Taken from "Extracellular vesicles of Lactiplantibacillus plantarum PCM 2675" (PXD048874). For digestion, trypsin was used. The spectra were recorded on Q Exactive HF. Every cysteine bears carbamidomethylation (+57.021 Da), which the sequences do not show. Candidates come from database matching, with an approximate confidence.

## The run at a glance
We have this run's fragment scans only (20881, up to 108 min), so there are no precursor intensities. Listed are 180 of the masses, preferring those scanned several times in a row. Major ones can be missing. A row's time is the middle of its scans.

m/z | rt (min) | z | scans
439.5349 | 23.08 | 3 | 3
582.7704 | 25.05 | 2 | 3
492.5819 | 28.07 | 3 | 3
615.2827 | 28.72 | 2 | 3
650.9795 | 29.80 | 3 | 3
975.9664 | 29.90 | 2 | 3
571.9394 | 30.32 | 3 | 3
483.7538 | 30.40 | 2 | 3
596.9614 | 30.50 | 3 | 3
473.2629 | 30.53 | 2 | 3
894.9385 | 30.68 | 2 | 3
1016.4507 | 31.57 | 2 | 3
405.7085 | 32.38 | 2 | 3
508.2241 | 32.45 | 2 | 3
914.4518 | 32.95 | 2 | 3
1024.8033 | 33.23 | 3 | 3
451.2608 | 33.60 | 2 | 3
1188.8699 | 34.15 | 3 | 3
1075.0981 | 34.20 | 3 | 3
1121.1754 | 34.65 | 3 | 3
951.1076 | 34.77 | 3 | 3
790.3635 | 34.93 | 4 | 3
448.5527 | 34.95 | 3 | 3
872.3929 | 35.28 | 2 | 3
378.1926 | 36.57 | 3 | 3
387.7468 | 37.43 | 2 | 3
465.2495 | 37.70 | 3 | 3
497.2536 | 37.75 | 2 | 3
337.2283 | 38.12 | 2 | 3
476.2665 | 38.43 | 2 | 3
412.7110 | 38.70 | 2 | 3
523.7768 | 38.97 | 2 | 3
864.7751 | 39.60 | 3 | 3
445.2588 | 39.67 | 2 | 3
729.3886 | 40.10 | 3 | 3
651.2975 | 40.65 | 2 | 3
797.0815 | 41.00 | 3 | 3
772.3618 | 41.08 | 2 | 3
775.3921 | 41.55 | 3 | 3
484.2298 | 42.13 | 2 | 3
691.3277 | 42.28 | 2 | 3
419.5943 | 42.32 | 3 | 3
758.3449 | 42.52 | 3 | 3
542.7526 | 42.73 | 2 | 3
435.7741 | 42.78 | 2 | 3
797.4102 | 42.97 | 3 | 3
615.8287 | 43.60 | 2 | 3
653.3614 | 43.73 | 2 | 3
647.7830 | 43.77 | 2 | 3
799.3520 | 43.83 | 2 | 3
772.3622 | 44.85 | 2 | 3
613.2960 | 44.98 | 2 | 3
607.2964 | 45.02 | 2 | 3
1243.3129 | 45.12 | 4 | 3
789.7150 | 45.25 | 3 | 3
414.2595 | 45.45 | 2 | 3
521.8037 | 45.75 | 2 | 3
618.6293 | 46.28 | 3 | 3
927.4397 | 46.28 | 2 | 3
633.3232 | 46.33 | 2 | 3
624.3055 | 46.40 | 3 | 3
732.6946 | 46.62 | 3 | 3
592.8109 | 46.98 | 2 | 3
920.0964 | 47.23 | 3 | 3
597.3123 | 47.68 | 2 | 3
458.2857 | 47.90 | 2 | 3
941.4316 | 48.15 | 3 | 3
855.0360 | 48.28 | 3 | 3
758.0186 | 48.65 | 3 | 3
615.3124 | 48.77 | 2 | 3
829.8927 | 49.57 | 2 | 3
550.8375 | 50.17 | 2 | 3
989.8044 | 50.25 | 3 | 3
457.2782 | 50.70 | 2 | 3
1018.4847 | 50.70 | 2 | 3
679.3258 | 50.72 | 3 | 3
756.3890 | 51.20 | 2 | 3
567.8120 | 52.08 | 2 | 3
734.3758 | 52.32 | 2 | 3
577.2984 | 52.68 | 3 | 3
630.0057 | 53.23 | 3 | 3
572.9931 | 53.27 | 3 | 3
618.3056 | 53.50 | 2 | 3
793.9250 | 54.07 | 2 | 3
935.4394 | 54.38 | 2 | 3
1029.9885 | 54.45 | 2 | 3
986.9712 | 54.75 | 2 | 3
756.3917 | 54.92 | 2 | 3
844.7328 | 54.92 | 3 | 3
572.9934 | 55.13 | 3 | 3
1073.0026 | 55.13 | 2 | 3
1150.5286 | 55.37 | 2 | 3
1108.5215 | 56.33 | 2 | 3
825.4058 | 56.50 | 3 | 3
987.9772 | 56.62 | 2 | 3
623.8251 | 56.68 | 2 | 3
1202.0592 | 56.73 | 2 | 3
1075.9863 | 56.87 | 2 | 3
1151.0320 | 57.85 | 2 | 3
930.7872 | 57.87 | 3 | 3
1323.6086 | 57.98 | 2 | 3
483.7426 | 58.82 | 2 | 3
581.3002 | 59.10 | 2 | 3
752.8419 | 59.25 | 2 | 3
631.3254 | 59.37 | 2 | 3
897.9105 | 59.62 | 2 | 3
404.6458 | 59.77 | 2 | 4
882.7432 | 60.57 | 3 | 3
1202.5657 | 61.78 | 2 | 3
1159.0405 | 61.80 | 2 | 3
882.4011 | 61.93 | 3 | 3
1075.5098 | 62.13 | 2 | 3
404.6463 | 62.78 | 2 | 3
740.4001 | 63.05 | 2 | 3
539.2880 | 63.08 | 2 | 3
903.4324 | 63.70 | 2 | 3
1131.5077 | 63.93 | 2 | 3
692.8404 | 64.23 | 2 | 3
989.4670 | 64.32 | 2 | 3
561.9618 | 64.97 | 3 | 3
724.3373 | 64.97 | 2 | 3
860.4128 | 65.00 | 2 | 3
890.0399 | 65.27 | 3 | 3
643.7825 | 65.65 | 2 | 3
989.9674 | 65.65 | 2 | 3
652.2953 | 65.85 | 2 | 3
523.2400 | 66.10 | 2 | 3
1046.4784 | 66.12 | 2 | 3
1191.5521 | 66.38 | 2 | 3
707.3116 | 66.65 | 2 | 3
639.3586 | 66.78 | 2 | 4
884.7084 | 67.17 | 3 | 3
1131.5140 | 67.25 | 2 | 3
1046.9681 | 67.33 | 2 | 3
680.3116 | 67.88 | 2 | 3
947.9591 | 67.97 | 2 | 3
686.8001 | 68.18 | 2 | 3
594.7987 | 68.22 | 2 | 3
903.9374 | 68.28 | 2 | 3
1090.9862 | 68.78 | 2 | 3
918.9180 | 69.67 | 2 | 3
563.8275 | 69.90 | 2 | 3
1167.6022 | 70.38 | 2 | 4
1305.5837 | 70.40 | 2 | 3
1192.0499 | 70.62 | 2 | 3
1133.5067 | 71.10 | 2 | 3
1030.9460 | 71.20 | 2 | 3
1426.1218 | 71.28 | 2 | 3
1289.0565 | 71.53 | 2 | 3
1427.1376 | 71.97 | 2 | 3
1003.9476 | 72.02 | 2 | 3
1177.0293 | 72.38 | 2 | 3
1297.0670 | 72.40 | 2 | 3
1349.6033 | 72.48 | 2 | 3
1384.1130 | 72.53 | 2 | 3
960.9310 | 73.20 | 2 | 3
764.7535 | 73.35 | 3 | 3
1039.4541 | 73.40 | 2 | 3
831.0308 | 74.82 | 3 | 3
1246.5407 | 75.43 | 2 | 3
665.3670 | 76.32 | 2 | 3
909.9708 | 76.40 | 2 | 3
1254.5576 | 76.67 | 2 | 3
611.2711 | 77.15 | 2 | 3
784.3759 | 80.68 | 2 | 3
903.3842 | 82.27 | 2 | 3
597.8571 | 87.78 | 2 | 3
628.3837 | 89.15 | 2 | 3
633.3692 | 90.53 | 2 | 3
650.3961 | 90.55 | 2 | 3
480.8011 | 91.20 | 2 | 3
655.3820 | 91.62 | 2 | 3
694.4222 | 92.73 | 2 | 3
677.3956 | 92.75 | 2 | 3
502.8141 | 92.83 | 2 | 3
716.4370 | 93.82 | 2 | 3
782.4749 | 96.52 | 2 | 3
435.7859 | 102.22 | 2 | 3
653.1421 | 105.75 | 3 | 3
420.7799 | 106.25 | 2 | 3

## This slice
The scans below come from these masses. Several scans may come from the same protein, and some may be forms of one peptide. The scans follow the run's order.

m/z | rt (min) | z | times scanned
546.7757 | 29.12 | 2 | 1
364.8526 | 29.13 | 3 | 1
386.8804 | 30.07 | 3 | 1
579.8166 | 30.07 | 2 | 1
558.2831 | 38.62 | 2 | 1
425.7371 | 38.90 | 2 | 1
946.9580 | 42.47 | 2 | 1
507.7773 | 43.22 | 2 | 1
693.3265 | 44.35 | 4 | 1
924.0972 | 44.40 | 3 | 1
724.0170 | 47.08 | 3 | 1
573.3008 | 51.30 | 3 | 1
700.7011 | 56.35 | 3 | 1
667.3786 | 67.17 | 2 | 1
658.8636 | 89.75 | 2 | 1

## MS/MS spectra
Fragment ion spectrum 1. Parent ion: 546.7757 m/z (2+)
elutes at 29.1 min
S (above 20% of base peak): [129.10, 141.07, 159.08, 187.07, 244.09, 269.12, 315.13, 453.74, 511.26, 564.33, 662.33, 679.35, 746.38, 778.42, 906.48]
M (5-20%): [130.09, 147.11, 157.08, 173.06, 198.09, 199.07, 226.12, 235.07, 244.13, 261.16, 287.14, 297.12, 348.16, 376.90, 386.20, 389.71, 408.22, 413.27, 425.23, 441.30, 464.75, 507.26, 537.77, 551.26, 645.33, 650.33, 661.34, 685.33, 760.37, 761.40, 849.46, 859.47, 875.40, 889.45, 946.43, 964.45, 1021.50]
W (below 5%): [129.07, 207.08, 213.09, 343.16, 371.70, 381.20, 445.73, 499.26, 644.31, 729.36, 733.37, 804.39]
Assignment: ADGAVDRFNK (prob. 0.99)
Source protein: Large ribosomal subunit protein bL31B (rpmE2, Q88Z52, Lactiplantibacillus plantarum)
Peak labels: 129.07 (internal GA) | 129.10 (y1-H2O+) | 130.09 (y1-NH3+) | 147.11 (y1+) | 159.08 (a2+) | 173.06 (internal DG) | 187.07 (b2+) | 244.09 (b3+) | 244.13 (y2-NH3+) | 261.16 (y2+) | 287.14 (a4+) | 297.12 (b4-H2O+) | 315.13 (b4+) | 343.16 (internal DGAV) | 381.20 (y6-NH3++) | 389.71 (y6++) | 408.22 (y3+) | 425.23 (y7++) | 453.74 (y8++) | 511.26 (y9++) | 537.77 (precursor-H2O++) | 564.33 (y4+) | 661.34 (y5-H2O+) | 662.33 (y5-NH3+) | 679.35 (y5+) | 685.33 (b7+) | 778.42 (y6+) | 849.46 (y7+) | 889.45 (y8-NH3+) | 906.48 (y8+) | 946.43 (b9+) | 1021.50 (y9+)

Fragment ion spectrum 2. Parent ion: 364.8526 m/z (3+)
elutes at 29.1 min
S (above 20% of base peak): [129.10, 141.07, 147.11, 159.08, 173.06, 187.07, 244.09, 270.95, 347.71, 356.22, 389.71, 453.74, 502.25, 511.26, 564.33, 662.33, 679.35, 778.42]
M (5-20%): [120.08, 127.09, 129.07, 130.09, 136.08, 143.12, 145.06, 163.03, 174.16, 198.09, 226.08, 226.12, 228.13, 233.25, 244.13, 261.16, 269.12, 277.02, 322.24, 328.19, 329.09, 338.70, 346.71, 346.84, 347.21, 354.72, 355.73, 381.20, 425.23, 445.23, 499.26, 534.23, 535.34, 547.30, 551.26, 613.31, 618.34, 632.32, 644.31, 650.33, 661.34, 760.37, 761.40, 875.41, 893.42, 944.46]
The same neutral mass as scan 1, at another charge and at about the same time. Recurring here: that scan's y2+, y4+, y5+, y6+, y6++, y7++, y8++ and y9++.
Assignment: ADGAVDRFNK (prob. 0.99)
Source protein: Large ribosomal subunit protein bL31B (rpmE2, Q88Z52, Lactiplantibacillus plantarum)
Peak labels: 120.08 (imm(F)) | 129.07 (internal GA) | 129.10 (y1-H2O+) | 130.09 (y1-NH3+) | 145.06 (internal DG-CO) | 147.11 (y1+) | 159.08 (a2+) | 173.06 (internal DG) | 187.07 (b2+) | 226.08 (b3-H2O+) | 228.13 (internal GAV) | 244.09 (b3+) | 244.13 (y2-NH3+) | 261.16 (y2+) | 381.20 (y6-NH3++) | 389.71 (y6++) | 425.23 (y7++) | 445.23 (y8-NH3++) | 453.74 (y8++) | 502.25 (y9-H2O++) | 511.26 (y9++) | 547.30 (y4-NH3+) | 564.33 (y4+) | 661.34 (y5-H2O+) | 662.33 (y5-NH3+) | 679.35 (y5+) | 761.40 (y6-NH3+) | 778.42 (y6+)

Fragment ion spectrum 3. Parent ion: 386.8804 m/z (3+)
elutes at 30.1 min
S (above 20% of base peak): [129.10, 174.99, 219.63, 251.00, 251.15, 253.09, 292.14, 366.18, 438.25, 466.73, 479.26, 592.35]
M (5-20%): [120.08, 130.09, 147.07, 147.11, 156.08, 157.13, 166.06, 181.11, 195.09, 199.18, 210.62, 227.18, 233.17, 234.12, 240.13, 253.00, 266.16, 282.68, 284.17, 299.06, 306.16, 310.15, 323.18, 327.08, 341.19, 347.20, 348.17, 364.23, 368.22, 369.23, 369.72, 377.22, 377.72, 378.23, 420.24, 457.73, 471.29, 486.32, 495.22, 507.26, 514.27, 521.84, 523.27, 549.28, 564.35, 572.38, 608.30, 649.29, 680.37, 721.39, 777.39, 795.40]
Assignment: IIHDLEPGHK (prob. 0.99)
Source protein: Acetyltransferase (JH395_11355, A0A166A8H6, Lactiplantibacillus plantarum)
Peak labels: 129.10 (y1-H2O+) | 130.09 (y1-NH3+) | 147.11 (y1+) | 195.09 (internal GH) | 199.18 (a2+) | 219.63 (y4++) | 227.18 (b2+) | 240.13 (b4++) | 251.15 (internal IH) | 253.09 (internal HD) | 266.16 (y2-H2O+) | 284.17 (y2+) | 292.14 (internal PGH) | 323.18 (y3-H2O+) | 341.19 (y3+) | 364.23 (b3+) | 366.18 (internal IHD) | 420.24 (y4-H2O+) | 438.25 (y4+) | 457.73 (y8-H2O++) | 466.73 (y8++) | 479.26 (b4+) | 495.22 (internal HDLE) | 514.27 (y9-H2O++) | 523.27 (y9++) | 549.28 (y5-H2O+) | 564.35 (a5+) | 592.35 (b5+) | 680.37 (y6+) | 721.39 (b6+) | 777.39 (y7-H2O+) | 795.40 (y7+)

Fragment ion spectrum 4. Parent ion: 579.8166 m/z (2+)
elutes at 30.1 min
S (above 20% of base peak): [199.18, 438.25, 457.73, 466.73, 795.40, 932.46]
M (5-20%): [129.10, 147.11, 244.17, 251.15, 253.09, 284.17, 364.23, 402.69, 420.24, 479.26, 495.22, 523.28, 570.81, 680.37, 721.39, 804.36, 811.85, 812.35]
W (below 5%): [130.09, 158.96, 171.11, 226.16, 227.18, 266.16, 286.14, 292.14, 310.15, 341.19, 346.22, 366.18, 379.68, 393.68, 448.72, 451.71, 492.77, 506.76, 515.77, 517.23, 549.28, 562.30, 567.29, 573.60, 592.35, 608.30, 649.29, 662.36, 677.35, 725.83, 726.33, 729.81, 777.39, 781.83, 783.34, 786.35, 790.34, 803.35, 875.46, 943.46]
The same neutral mass as scan 3, at another charge and at about the same time. Shared peaks include that scan's y1+, y2+, y3+, y4+, y6+, y7+, y8++ and y9++.
Assignment: IIHDLEPGHK (prob. 0.99)
Source protein: Acetyltransferase (JH395_11355, A0A166A8H6, Lactiplantibacillus plantarum)
Peak labels: 129.10 (y1-H2O+) | 130.09 (y1-NH3+) | 147.11 (y1+) | 199.18 (a2+) | 227.18 (b2+) | 251.15 (internal IH) | 253.09 (internal HD) | 266.16 (y2-H2O+) | 284.17 (y2+) | 292.14 (internal PGH) | 341.19 (y3+) | 346.22 (b3-H2O+) | 364.23 (b3+) | 366.18 (internal IHD) | 420.24 (y4-H2O+) | 438.25 (y4+) | 457.73 (y8-H2O++) | 466.73 (y8++) | 479.26 (b4+) | 495.22 (internal HDLE) | 506.76 (b9++) | 523.28 (y9++) | 549.28 (y5-H2O+) | 567.29 (y5+) | 570.81 (precursor-H2O++) | 592.35 (b5+) | 662.36 (y6-H2O+) | 680.37 (y6+) | 721.39 (b6+) | 777.39 (y7-H2O+) | 795.40 (y7+) | 875.46 (b8+) | 932.46 (y8+)

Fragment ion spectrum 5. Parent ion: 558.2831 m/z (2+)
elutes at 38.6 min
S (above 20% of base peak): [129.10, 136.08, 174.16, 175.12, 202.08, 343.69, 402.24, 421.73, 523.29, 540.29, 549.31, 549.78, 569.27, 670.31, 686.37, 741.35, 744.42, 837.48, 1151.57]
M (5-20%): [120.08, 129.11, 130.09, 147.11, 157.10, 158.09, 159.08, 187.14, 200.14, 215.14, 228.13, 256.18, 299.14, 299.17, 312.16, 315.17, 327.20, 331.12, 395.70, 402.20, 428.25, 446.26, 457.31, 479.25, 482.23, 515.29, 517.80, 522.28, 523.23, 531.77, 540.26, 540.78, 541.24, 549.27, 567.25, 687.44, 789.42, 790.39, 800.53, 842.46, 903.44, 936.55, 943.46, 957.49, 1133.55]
Assignment: GTDGVHFGGIR (prob. 0.99)
Source protein: Acetyltransferase (JH395_11355, A0A166A8H6, Lactiplantibacillus plantarum)
Peak labels: 120.08 (imm(F)) | 158.09 (y1-NH3+) | 159.08 (b2+) | 175.12 (y1+) | 228.13 (internal GGI) | 331.12 (b4+) | 343.69 (y6++) | 402.24 (y4+) | 421.73 (y8++) | 479.25 (y9++) | 549.27 (precursor-H2O++) | 549.31 (y5+) | 567.25 (b6+) | 686.37 (y6+) | 842.46 (y8+) | 957.49 (y9+)

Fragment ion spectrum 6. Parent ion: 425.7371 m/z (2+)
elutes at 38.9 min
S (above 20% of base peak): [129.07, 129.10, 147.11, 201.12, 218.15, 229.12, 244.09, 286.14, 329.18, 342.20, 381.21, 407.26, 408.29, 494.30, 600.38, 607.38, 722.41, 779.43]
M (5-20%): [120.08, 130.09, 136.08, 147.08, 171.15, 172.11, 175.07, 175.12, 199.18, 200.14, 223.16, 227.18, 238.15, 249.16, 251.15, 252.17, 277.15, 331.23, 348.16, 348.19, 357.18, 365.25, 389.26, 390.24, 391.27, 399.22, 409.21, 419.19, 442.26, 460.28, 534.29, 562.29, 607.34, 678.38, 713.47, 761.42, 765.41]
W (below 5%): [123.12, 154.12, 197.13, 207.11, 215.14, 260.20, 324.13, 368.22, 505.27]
Assignment: AGDILYAK (prob. 0.99)
Source protein: Acetyltransferase (JH395_11355, A0A166A8H6, Lactiplantibacillus plantarum)
Peak labels: 129.07 (b2+) | 129.10 (y1-H2O+) | 130.09 (y1-NH3+) | 136.08 (imm(Y)) | 147.11 (y1+) | 199.18 (internal IL-CO) | 200.14 (y2-H2O+) | 201.12 (y2-NH3+) | 218.15 (y2+) | 227.18 (internal IL) | 229.12 (internal DI) | 244.09 (b3+) | 249.16 (internal LY-CO) | 277.15 (internal LY) | 286.14 (internal GDI) | 329.18 (a4+) | 342.20 (internal DIL) | 348.19 (internal LYA) | 357.18 (b4+) | 381.21 (y3+) | 390.24 (internal ILY) | 399.22 (internal GDIL) | 494.30 (y4+) | 505.27 (internal DILY) | 607.38 (y5+) | 722.41 (y6+) | 761.42 (y7-H2O+) | 779.43 (y7+)

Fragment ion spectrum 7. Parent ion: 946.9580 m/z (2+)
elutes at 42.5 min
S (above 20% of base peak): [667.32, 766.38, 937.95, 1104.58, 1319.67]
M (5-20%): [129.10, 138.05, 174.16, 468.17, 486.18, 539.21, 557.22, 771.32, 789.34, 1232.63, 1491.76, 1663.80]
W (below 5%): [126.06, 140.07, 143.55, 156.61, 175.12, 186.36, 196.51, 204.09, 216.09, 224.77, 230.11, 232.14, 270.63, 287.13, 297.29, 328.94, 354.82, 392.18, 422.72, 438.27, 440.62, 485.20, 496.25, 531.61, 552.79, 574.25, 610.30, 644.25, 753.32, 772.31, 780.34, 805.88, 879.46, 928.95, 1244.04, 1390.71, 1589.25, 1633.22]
Assignment: QTGDTASQPQIVGGGTYGR (prob. 0.99)
Source protein: Dipeptidase PepV (pepV, A0A3M6KUD2, Lactiplantibacillus pentosus)
Peak labels: 175.12 (y1+) | 230.11 (b2+) | 232.14 (y2+) | 287.13 (b3+) | 438.27 (internal PQIV) | 485.20 (b5-H2O+) | 486.18 (b5-NH3+) | 496.25 (y4+) | 552.79 (y11++) | 557.22 (b6-NH3+) | 574.25 (b6+) | 610.30 (y6+) | 644.25 (b7-NH3+) | 667.32 (y7+) | 766.38 (y8+) | 771.32 (b8-H2O+) | 772.31 (b8-NH3+) | 789.34 (b8+) | 879.46 (y9+) | 937.95 (precursor-H2O++) | 1104.58 (y11+) | 1232.63 (y12+) | 1319.67 (y13+) | 1390.71 (y14+) | 1491.76 (y15+) | 1663.80 (y17+)

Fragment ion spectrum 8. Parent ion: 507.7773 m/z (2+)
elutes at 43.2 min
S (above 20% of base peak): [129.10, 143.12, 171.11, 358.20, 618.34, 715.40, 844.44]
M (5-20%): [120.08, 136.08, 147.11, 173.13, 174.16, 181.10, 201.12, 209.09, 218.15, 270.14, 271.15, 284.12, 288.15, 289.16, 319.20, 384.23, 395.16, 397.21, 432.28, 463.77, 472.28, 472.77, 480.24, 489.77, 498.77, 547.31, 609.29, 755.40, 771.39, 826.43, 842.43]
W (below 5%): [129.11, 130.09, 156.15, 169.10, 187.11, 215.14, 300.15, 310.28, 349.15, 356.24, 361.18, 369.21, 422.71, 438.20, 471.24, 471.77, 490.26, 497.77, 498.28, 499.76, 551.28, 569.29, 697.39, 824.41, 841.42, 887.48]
Assignment: GIEPADLTAK (prob. 0.99)
Source protein: Dipeptidase PepV (pepV, A0A3M6KUD2, Lactiplantibacillus pentosus)
Peak labels: 129.10 (y1-H2O+) | 130.09 (y1-NH3+) | 143.12 (a2+) | 147.11 (y1+) | 169.10 (internal PA) | 171.11 (b2+) | 201.12 (y2-NH3+) | 215.14 (internal LT) | 218.15 (y2+) | 284.12 (internal PAD) | 300.15 (b3+) | 319.20 (y3+) | 358.20 (y7++) | 369.21 (a4+) | 397.21 (b4+) | 432.28 (y4+) | 498.77 (precursor-H2O++) | 547.31 (y5+) | 569.29 (internal PADLTA) | 618.34 (y6+) | 697.39 (y7-H2O+) | 715.40 (y7+) | 826.43 (y8-H2O+) | 844.44 (y8+)

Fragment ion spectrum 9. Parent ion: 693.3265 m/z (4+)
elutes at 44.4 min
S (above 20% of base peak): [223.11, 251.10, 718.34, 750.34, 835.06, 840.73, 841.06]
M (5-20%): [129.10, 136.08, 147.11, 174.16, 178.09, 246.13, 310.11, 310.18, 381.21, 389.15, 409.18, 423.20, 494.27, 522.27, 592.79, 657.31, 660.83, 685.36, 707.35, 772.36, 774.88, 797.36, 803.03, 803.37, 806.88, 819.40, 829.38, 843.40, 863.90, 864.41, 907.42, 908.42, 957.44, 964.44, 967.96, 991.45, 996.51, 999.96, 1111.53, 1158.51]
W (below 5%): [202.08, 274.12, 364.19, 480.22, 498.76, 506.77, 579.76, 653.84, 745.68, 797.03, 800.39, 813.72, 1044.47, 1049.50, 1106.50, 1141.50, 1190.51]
Assignment: SYLGDHVANSNIDAEGDRTM[Oxidation]NLAYK (prob. 0.99)
Source protein: Acetyltransferase (JH395_11355, A0A166A8H6, Lactiplantibacillus plantarum)
Peak labels: 129.10 (y1-H2O+) | 136.08 (imm(Y)) | 147.11 (y1+) | 202.08 (internal NS) | 223.11 (a2+) | 251.10 (b2+) | 310.11 (internal GDH) | 310.18 (y2+) | 364.19 (b3+) | 381.21 (y3+) | 409.18 (internal GDHV) | 423.20 (internal LGDH) | 506.77 (y8++) | 579.76 (b11++) | 592.79 (y10++) | 657.31 (y11++) | 718.34 (y13-CH4SO++) | 745.68 (y20+++) | 750.34 (y13++) | 772.36 (b7+) | 774.88 (y14-CH4SO++) | 797.36 (b22+++) | 803.03 (y22+++) | 803.37 (y22+++ isotope) | 806.88 (y14++) | 840.73 (y23+++) | 841.06 (y23+++ isotope) | 843.40 (b8+) | 863.90 (y15++) | 864.41 (y15++ isotope) | 907.42 (y16++) | 957.44 (b9+) | 964.44 (y17++) | 967.96 (y18-CH4SO++) | 991.45 (y18-NH3++) | 999.96 (y18++) | 1044.47 (b10+) | 1049.50 (y19++) | 1141.50 (b11-NH3+) | 1158.51 (b11+)

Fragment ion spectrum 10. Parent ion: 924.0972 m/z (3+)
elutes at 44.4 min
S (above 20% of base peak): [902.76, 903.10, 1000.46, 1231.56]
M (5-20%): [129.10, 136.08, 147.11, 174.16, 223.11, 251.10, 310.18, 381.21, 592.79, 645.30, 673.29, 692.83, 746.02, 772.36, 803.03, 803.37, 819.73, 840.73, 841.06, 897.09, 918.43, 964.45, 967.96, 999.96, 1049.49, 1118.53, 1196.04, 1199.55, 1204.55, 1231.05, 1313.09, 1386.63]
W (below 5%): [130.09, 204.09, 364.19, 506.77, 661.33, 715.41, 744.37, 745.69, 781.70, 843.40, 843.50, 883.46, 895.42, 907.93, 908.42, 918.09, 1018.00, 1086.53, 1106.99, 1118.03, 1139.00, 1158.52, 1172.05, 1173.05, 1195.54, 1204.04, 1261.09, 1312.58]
The same neutral mass as scan 9, in a different charge state and at about the same time. The peaks in common include scan 9's y3+, y8++, y10++, y17++, y18++, y19++, y22+++ and y23+++.
Assignment: SYLGDHVANSNIDAEGDRTM[Oxidation]NLAYK (prob. 0.99)
Source protein: Acetyltransferase (JH395_11355, A0A166A8H6, Lactiplantibacillus plantarum)
Peak labels: 129.10 (y1-H2O+) | 130.09 (y1-NH3+) | 136.08 (imm(Y)) | 147.11 (y1+) | 223.11 (a2+) | 251.10 (b2+) | 310.18 (y2+) | 364.19 (b3+) | 381.21 (y3+) | 506.77 (y8++) | 592.79 (y10++) | 645.30 (a6+) | 673.29 (b6+) | 692.83 (y12++) | 744.37 (a7+) | 772.36 (b7+) | 803.03 (y22+++) | 803.37 (y22+++ isotope) | 840.73 (y23+++) | 841.06 (y23+++ isotope) | 843.40 (b8+) | 902.76 (precursor-CH4SO+++) | 903.10 (precursor-CH4SO+++ isotope) | 918.09 (precursor-H2O+++) | 918.43 (precursor-NH3+++) | 964.45 (y17++) | 967.96 (y18-CH4SO++) | 999.96 (y18++) | 1000.46 (y18++ isotope) | 1049.49 (y19++) | 1118.03 (y20++) | 1118.53 (y20++ isotope) | 1139.00 (b21++) | 1158.52 (b11+) | 1172.05 (y22-CH4SO++) | 1195.54 (b22++) | 1196.04 (b22++ isotope) | 1204.04 (y22++) | 1204.55 (y22++ isotope) | 1231.05 (b23++) | 1312.58 (b24++) | 1313.09 (b24++ isotope) | 1386.63 (b13+)

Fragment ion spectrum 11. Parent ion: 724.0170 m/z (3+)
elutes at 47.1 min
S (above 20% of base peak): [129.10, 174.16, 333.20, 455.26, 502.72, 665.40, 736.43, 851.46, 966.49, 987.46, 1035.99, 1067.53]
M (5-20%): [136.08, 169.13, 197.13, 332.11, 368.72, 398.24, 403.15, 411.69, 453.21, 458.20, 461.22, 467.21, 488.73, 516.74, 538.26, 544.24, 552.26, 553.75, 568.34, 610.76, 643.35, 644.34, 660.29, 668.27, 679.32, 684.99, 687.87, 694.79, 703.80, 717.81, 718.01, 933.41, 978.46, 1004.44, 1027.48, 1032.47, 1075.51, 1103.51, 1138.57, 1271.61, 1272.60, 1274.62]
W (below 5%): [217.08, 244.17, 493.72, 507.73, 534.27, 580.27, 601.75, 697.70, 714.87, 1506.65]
Assignment: VPSFRDDSQATDDAPLGPGPK (prob. 0.99)
Source protein: Dipeptidase PepV (pepV, A0A3M6KUD2, Lactiplantibacillus pentosus)
Peak labels: 129.10 (y1-H2O+) | 169.13 (a2+) | 197.13 (b2+) | 217.08 (internal TD) | 244.17 (y2+) | 332.11 (internal TDD) | 333.20 (y7++) | 368.72 (y8++) | 398.24 (y4+) | 403.15 (internal ATDD) | 455.26 (y5+) | 507.73 (b9-H2O++) | 516.74 (b9++) | 534.27 (y11++) | 552.26 (b10++) | 568.34 (y6+) | 660.29 (b12++) | 665.40 (y7+) | 717.81 (b13++) | 718.01 (precursor-H2O+++) | 736.43 (y8+) | 851.46 (y9+) | 966.49 (y10+) | 978.46 (y19-H2O++) | 987.46 (y19++) | 1027.48 (y20-NH3++) | 1032.47 (b9+) | 1035.99 (y20++) | 1067.53 (y11+) | 1075.51 (a10+) | 1103.51 (b10+) | 1138.57 (y12+)

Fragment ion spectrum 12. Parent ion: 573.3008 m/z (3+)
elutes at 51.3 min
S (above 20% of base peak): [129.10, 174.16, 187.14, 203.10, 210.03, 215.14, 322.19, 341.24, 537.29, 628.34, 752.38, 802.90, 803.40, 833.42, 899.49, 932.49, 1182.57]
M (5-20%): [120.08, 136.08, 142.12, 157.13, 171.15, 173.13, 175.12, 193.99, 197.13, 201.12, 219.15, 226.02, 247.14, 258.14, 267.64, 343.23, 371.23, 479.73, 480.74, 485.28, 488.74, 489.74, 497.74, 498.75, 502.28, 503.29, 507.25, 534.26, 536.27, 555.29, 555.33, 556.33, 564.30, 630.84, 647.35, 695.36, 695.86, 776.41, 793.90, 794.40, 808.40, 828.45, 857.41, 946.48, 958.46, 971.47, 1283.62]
Assignment: ITNEQLRTDIPDFR (prob. 0.99)
Source protein: Large ribosomal subunit protein bL19 (rplS, Q88WJ1, Lactiplantibacillus plantarum)
Peak labels: 120.08 (imm(F)) | 175.12 (y1+) | 187.14 (a2+) | 197.13 (b2-H2O+) | 215.14 (b2+) | 267.64 (y4++) | 322.19 (y2+) | 534.26 (y4+) | 536.27 (b9++) | 630.84 (y10++) | 647.35 (y5+) | 695.36 (y11++) | 695.86 (y11++ isotope) | 752.38 (y12++) | 793.90 (y13-H2O++) | 794.40 (y13-NH3++) | 802.90 (y13++) | 803.40 (y13++ isotope)

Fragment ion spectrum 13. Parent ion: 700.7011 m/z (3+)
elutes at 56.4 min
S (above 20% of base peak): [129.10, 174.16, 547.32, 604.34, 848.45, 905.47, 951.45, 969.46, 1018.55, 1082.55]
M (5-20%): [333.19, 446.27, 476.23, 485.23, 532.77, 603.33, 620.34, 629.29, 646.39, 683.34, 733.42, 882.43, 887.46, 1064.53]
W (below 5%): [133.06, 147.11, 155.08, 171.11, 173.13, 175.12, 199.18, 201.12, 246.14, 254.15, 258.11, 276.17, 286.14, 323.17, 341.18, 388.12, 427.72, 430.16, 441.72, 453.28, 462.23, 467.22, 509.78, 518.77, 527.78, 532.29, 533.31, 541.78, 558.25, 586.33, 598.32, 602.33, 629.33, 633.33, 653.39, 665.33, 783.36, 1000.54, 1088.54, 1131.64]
Assignment: GDQEKAPGVSIIGDSVTLGTR (prob. 0.99)
Source protein: Acetyltransferase (JH395_11355, A0A166A8H6, Lactiplantibacillus plantarum)
Peak labels: 155.08 (internal PG) | 171.11 (internal IG) | 173.13 (internal SI-CO) | 175.12 (y1+) | 201.12 (internal SI) | 254.15 (internal PGV) | 258.11 (internal QE) | 276.17 (y2+) | 286.14 (internal IGD) | 333.19 (y3+) | 341.18 (internal PGVS) | 430.16 (b4+) | 441.72 (b9++) | 446.27 (y4+) | 476.23 (b10-H2O++) | 485.23 (b10++) | 509.78 (y10++) | 532.77 (b11-H2O++) | 541.78 (b11++) | 547.32 (y5+) | 558.25 (b5+) | 598.32 (b12++) | 629.29 (b6+) | 646.39 (y6+) | 733.42 (y7+) | 783.36 (b8+) | 848.45 (y8+) | 882.43 (b9+) | 887.46 (y9-H2O+) | 905.47 (y9+) | 951.45 (b10-H2O+) | 969.46 (b10+) | 1000.54 (y10-H2O+) | 1018.55 (y10+) | 1064.53 (b11-H2O+) | 1082.55 (b11+) | 1131.64 (y11+)

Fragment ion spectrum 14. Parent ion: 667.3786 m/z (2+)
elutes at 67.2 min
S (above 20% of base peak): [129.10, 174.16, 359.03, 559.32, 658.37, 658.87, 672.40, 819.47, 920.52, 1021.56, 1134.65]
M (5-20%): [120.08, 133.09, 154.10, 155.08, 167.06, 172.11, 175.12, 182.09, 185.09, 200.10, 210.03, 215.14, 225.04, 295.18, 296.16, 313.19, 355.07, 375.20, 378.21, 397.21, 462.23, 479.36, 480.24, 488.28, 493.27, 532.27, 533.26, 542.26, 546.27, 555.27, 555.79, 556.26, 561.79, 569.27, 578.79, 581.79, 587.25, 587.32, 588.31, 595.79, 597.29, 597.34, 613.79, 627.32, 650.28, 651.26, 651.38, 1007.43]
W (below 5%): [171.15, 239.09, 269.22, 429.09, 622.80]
Assignment: QALTTFLAIAER (prob. 0.99)
Source protein: Dipeptidase PepV (pepV, A0A3M6KUD2, Lactiplantibacillus pentosus)
Peak labels: 120.08 (imm(F)) | 172.11 (a2+) | 175.12 (y1+) | 182.09 (b2-H2O+) | 200.10 (b2+) | 215.14 (internal LT) | 295.18 (b3-H2O+) | 296.16 (b3-NH3+) | 313.19 (b3+) | 375.20 (y3+) | 397.21 (b4-NH3+) | 488.28 (y4+) | 559.32 (y5+) | 658.37 (precursor-H2O++) | 658.87 (precursor-H2O++ isotope) | 672.40 (y6+) | 819.47 (y7+) | 920.52 (y8+) | 1021.56 (y9+) | 1134.65 (y10+)

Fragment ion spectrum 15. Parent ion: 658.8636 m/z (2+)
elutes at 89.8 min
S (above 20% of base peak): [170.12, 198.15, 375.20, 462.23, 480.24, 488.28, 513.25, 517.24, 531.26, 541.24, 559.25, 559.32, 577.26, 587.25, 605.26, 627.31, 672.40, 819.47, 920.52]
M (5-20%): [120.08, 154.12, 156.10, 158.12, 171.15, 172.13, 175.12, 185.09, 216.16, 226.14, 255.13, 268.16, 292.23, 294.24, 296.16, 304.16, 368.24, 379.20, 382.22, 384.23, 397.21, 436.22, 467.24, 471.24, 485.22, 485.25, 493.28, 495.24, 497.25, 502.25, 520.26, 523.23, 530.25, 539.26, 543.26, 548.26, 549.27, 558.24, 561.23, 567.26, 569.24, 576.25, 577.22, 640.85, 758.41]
Compared with scan 14, the neutral mass is about 17.03 Da lighter. Shared peaks include scan 14's y1+, y3+, y4+, y5+, y6+, y7+ and y8+. Moved by the same mass: that scan's b3+ to 296.16.
Assignment: [Gln->pyro-Glu]-QALTTFLAIAER (prob. 0.99)
Source protein: Dipeptidase PepV (pepV, A0A3M6KUD2, Lactiplantibacillus pentosus)
Peak labels: 120.08 (imm(F)) | 175.12 (y1+) | 268.16 (a3+) | 296.16 (b3+) | 304.16 (y2+) | 375.20 (y3+) | 379.20 (b4-H2O+) | 397.21 (b4+) | 480.24 (b5-H2O+) | 488.28 (y4+) | 559.32 (y5+) | 627.31 (b6-H2O+) | 672.40 (y6+) | 758.41 (b7+) | 819.47 (y7+) | 920.52 (y8+)

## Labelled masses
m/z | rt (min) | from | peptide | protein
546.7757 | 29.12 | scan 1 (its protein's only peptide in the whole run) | ADGAVDRFNK | rpmE2 (rests on one peptide)
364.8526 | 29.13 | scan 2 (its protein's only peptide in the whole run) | ADGAVDRFNK | rpmE2 (rests on one peptide)
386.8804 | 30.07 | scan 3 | IIHDLEPGHK | Acetyltransferase (A0A166A8H6)
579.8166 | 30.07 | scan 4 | IIHDLEPGHK | Acetyltransferase (A0A166A8H6)
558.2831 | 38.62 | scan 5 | GTDGVHFGGIR | Acetyltransferase (A0A166A8H6)
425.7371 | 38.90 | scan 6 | AGDILYAK | Acetyltransferase (A0A166A8H6)
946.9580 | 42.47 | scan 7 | QTGDTASQPQIVGGGTYGR | pepV
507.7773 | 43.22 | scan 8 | GIEPADLTAK | pepV
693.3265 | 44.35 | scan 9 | SYLGDHVANSNIDAEGDRTM[Oxidation]NLAYK | Acetyltransferase (A0A166A8H6)
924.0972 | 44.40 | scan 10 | SYLGDHVANSNIDAEGDRTM[Oxidation]NLAYK | Acetyltransferase (A0A166A8H6)
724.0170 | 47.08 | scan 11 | VPSFRDDSQATDDAPLGPGPK | pepV
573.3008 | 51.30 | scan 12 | ITNEQLRTDIPDFR | rplS
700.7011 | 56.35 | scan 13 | GDQEKAPGVSIIGDSVTLGTR | Acetyltransferase (A0A166A8H6)
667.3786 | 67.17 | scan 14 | QALTTFLAIAER | pepV
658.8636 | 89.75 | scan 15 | [Gln->pyro-Glu]-QALTTFLAIAER | pepV

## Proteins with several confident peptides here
- Scans 3, 4, 5, 6, 9, 10 and 13: 5 peptides of Acetyltransferase (JH395_11355, A0A166A8H6, Lactiplantibacillus plantarum). These scans cover residues 440-485, 519-528 and 580-598 of its 615 residues.
- Scans 7, 8, 11, 14 and 15: 4 peptides of Dipeptidase PepV (pepV, A0A3M6KUD2, Lactiplantibacillus pentosus). These scans cover residues 26-58, 352-361 and 400-418 of its 467 residues.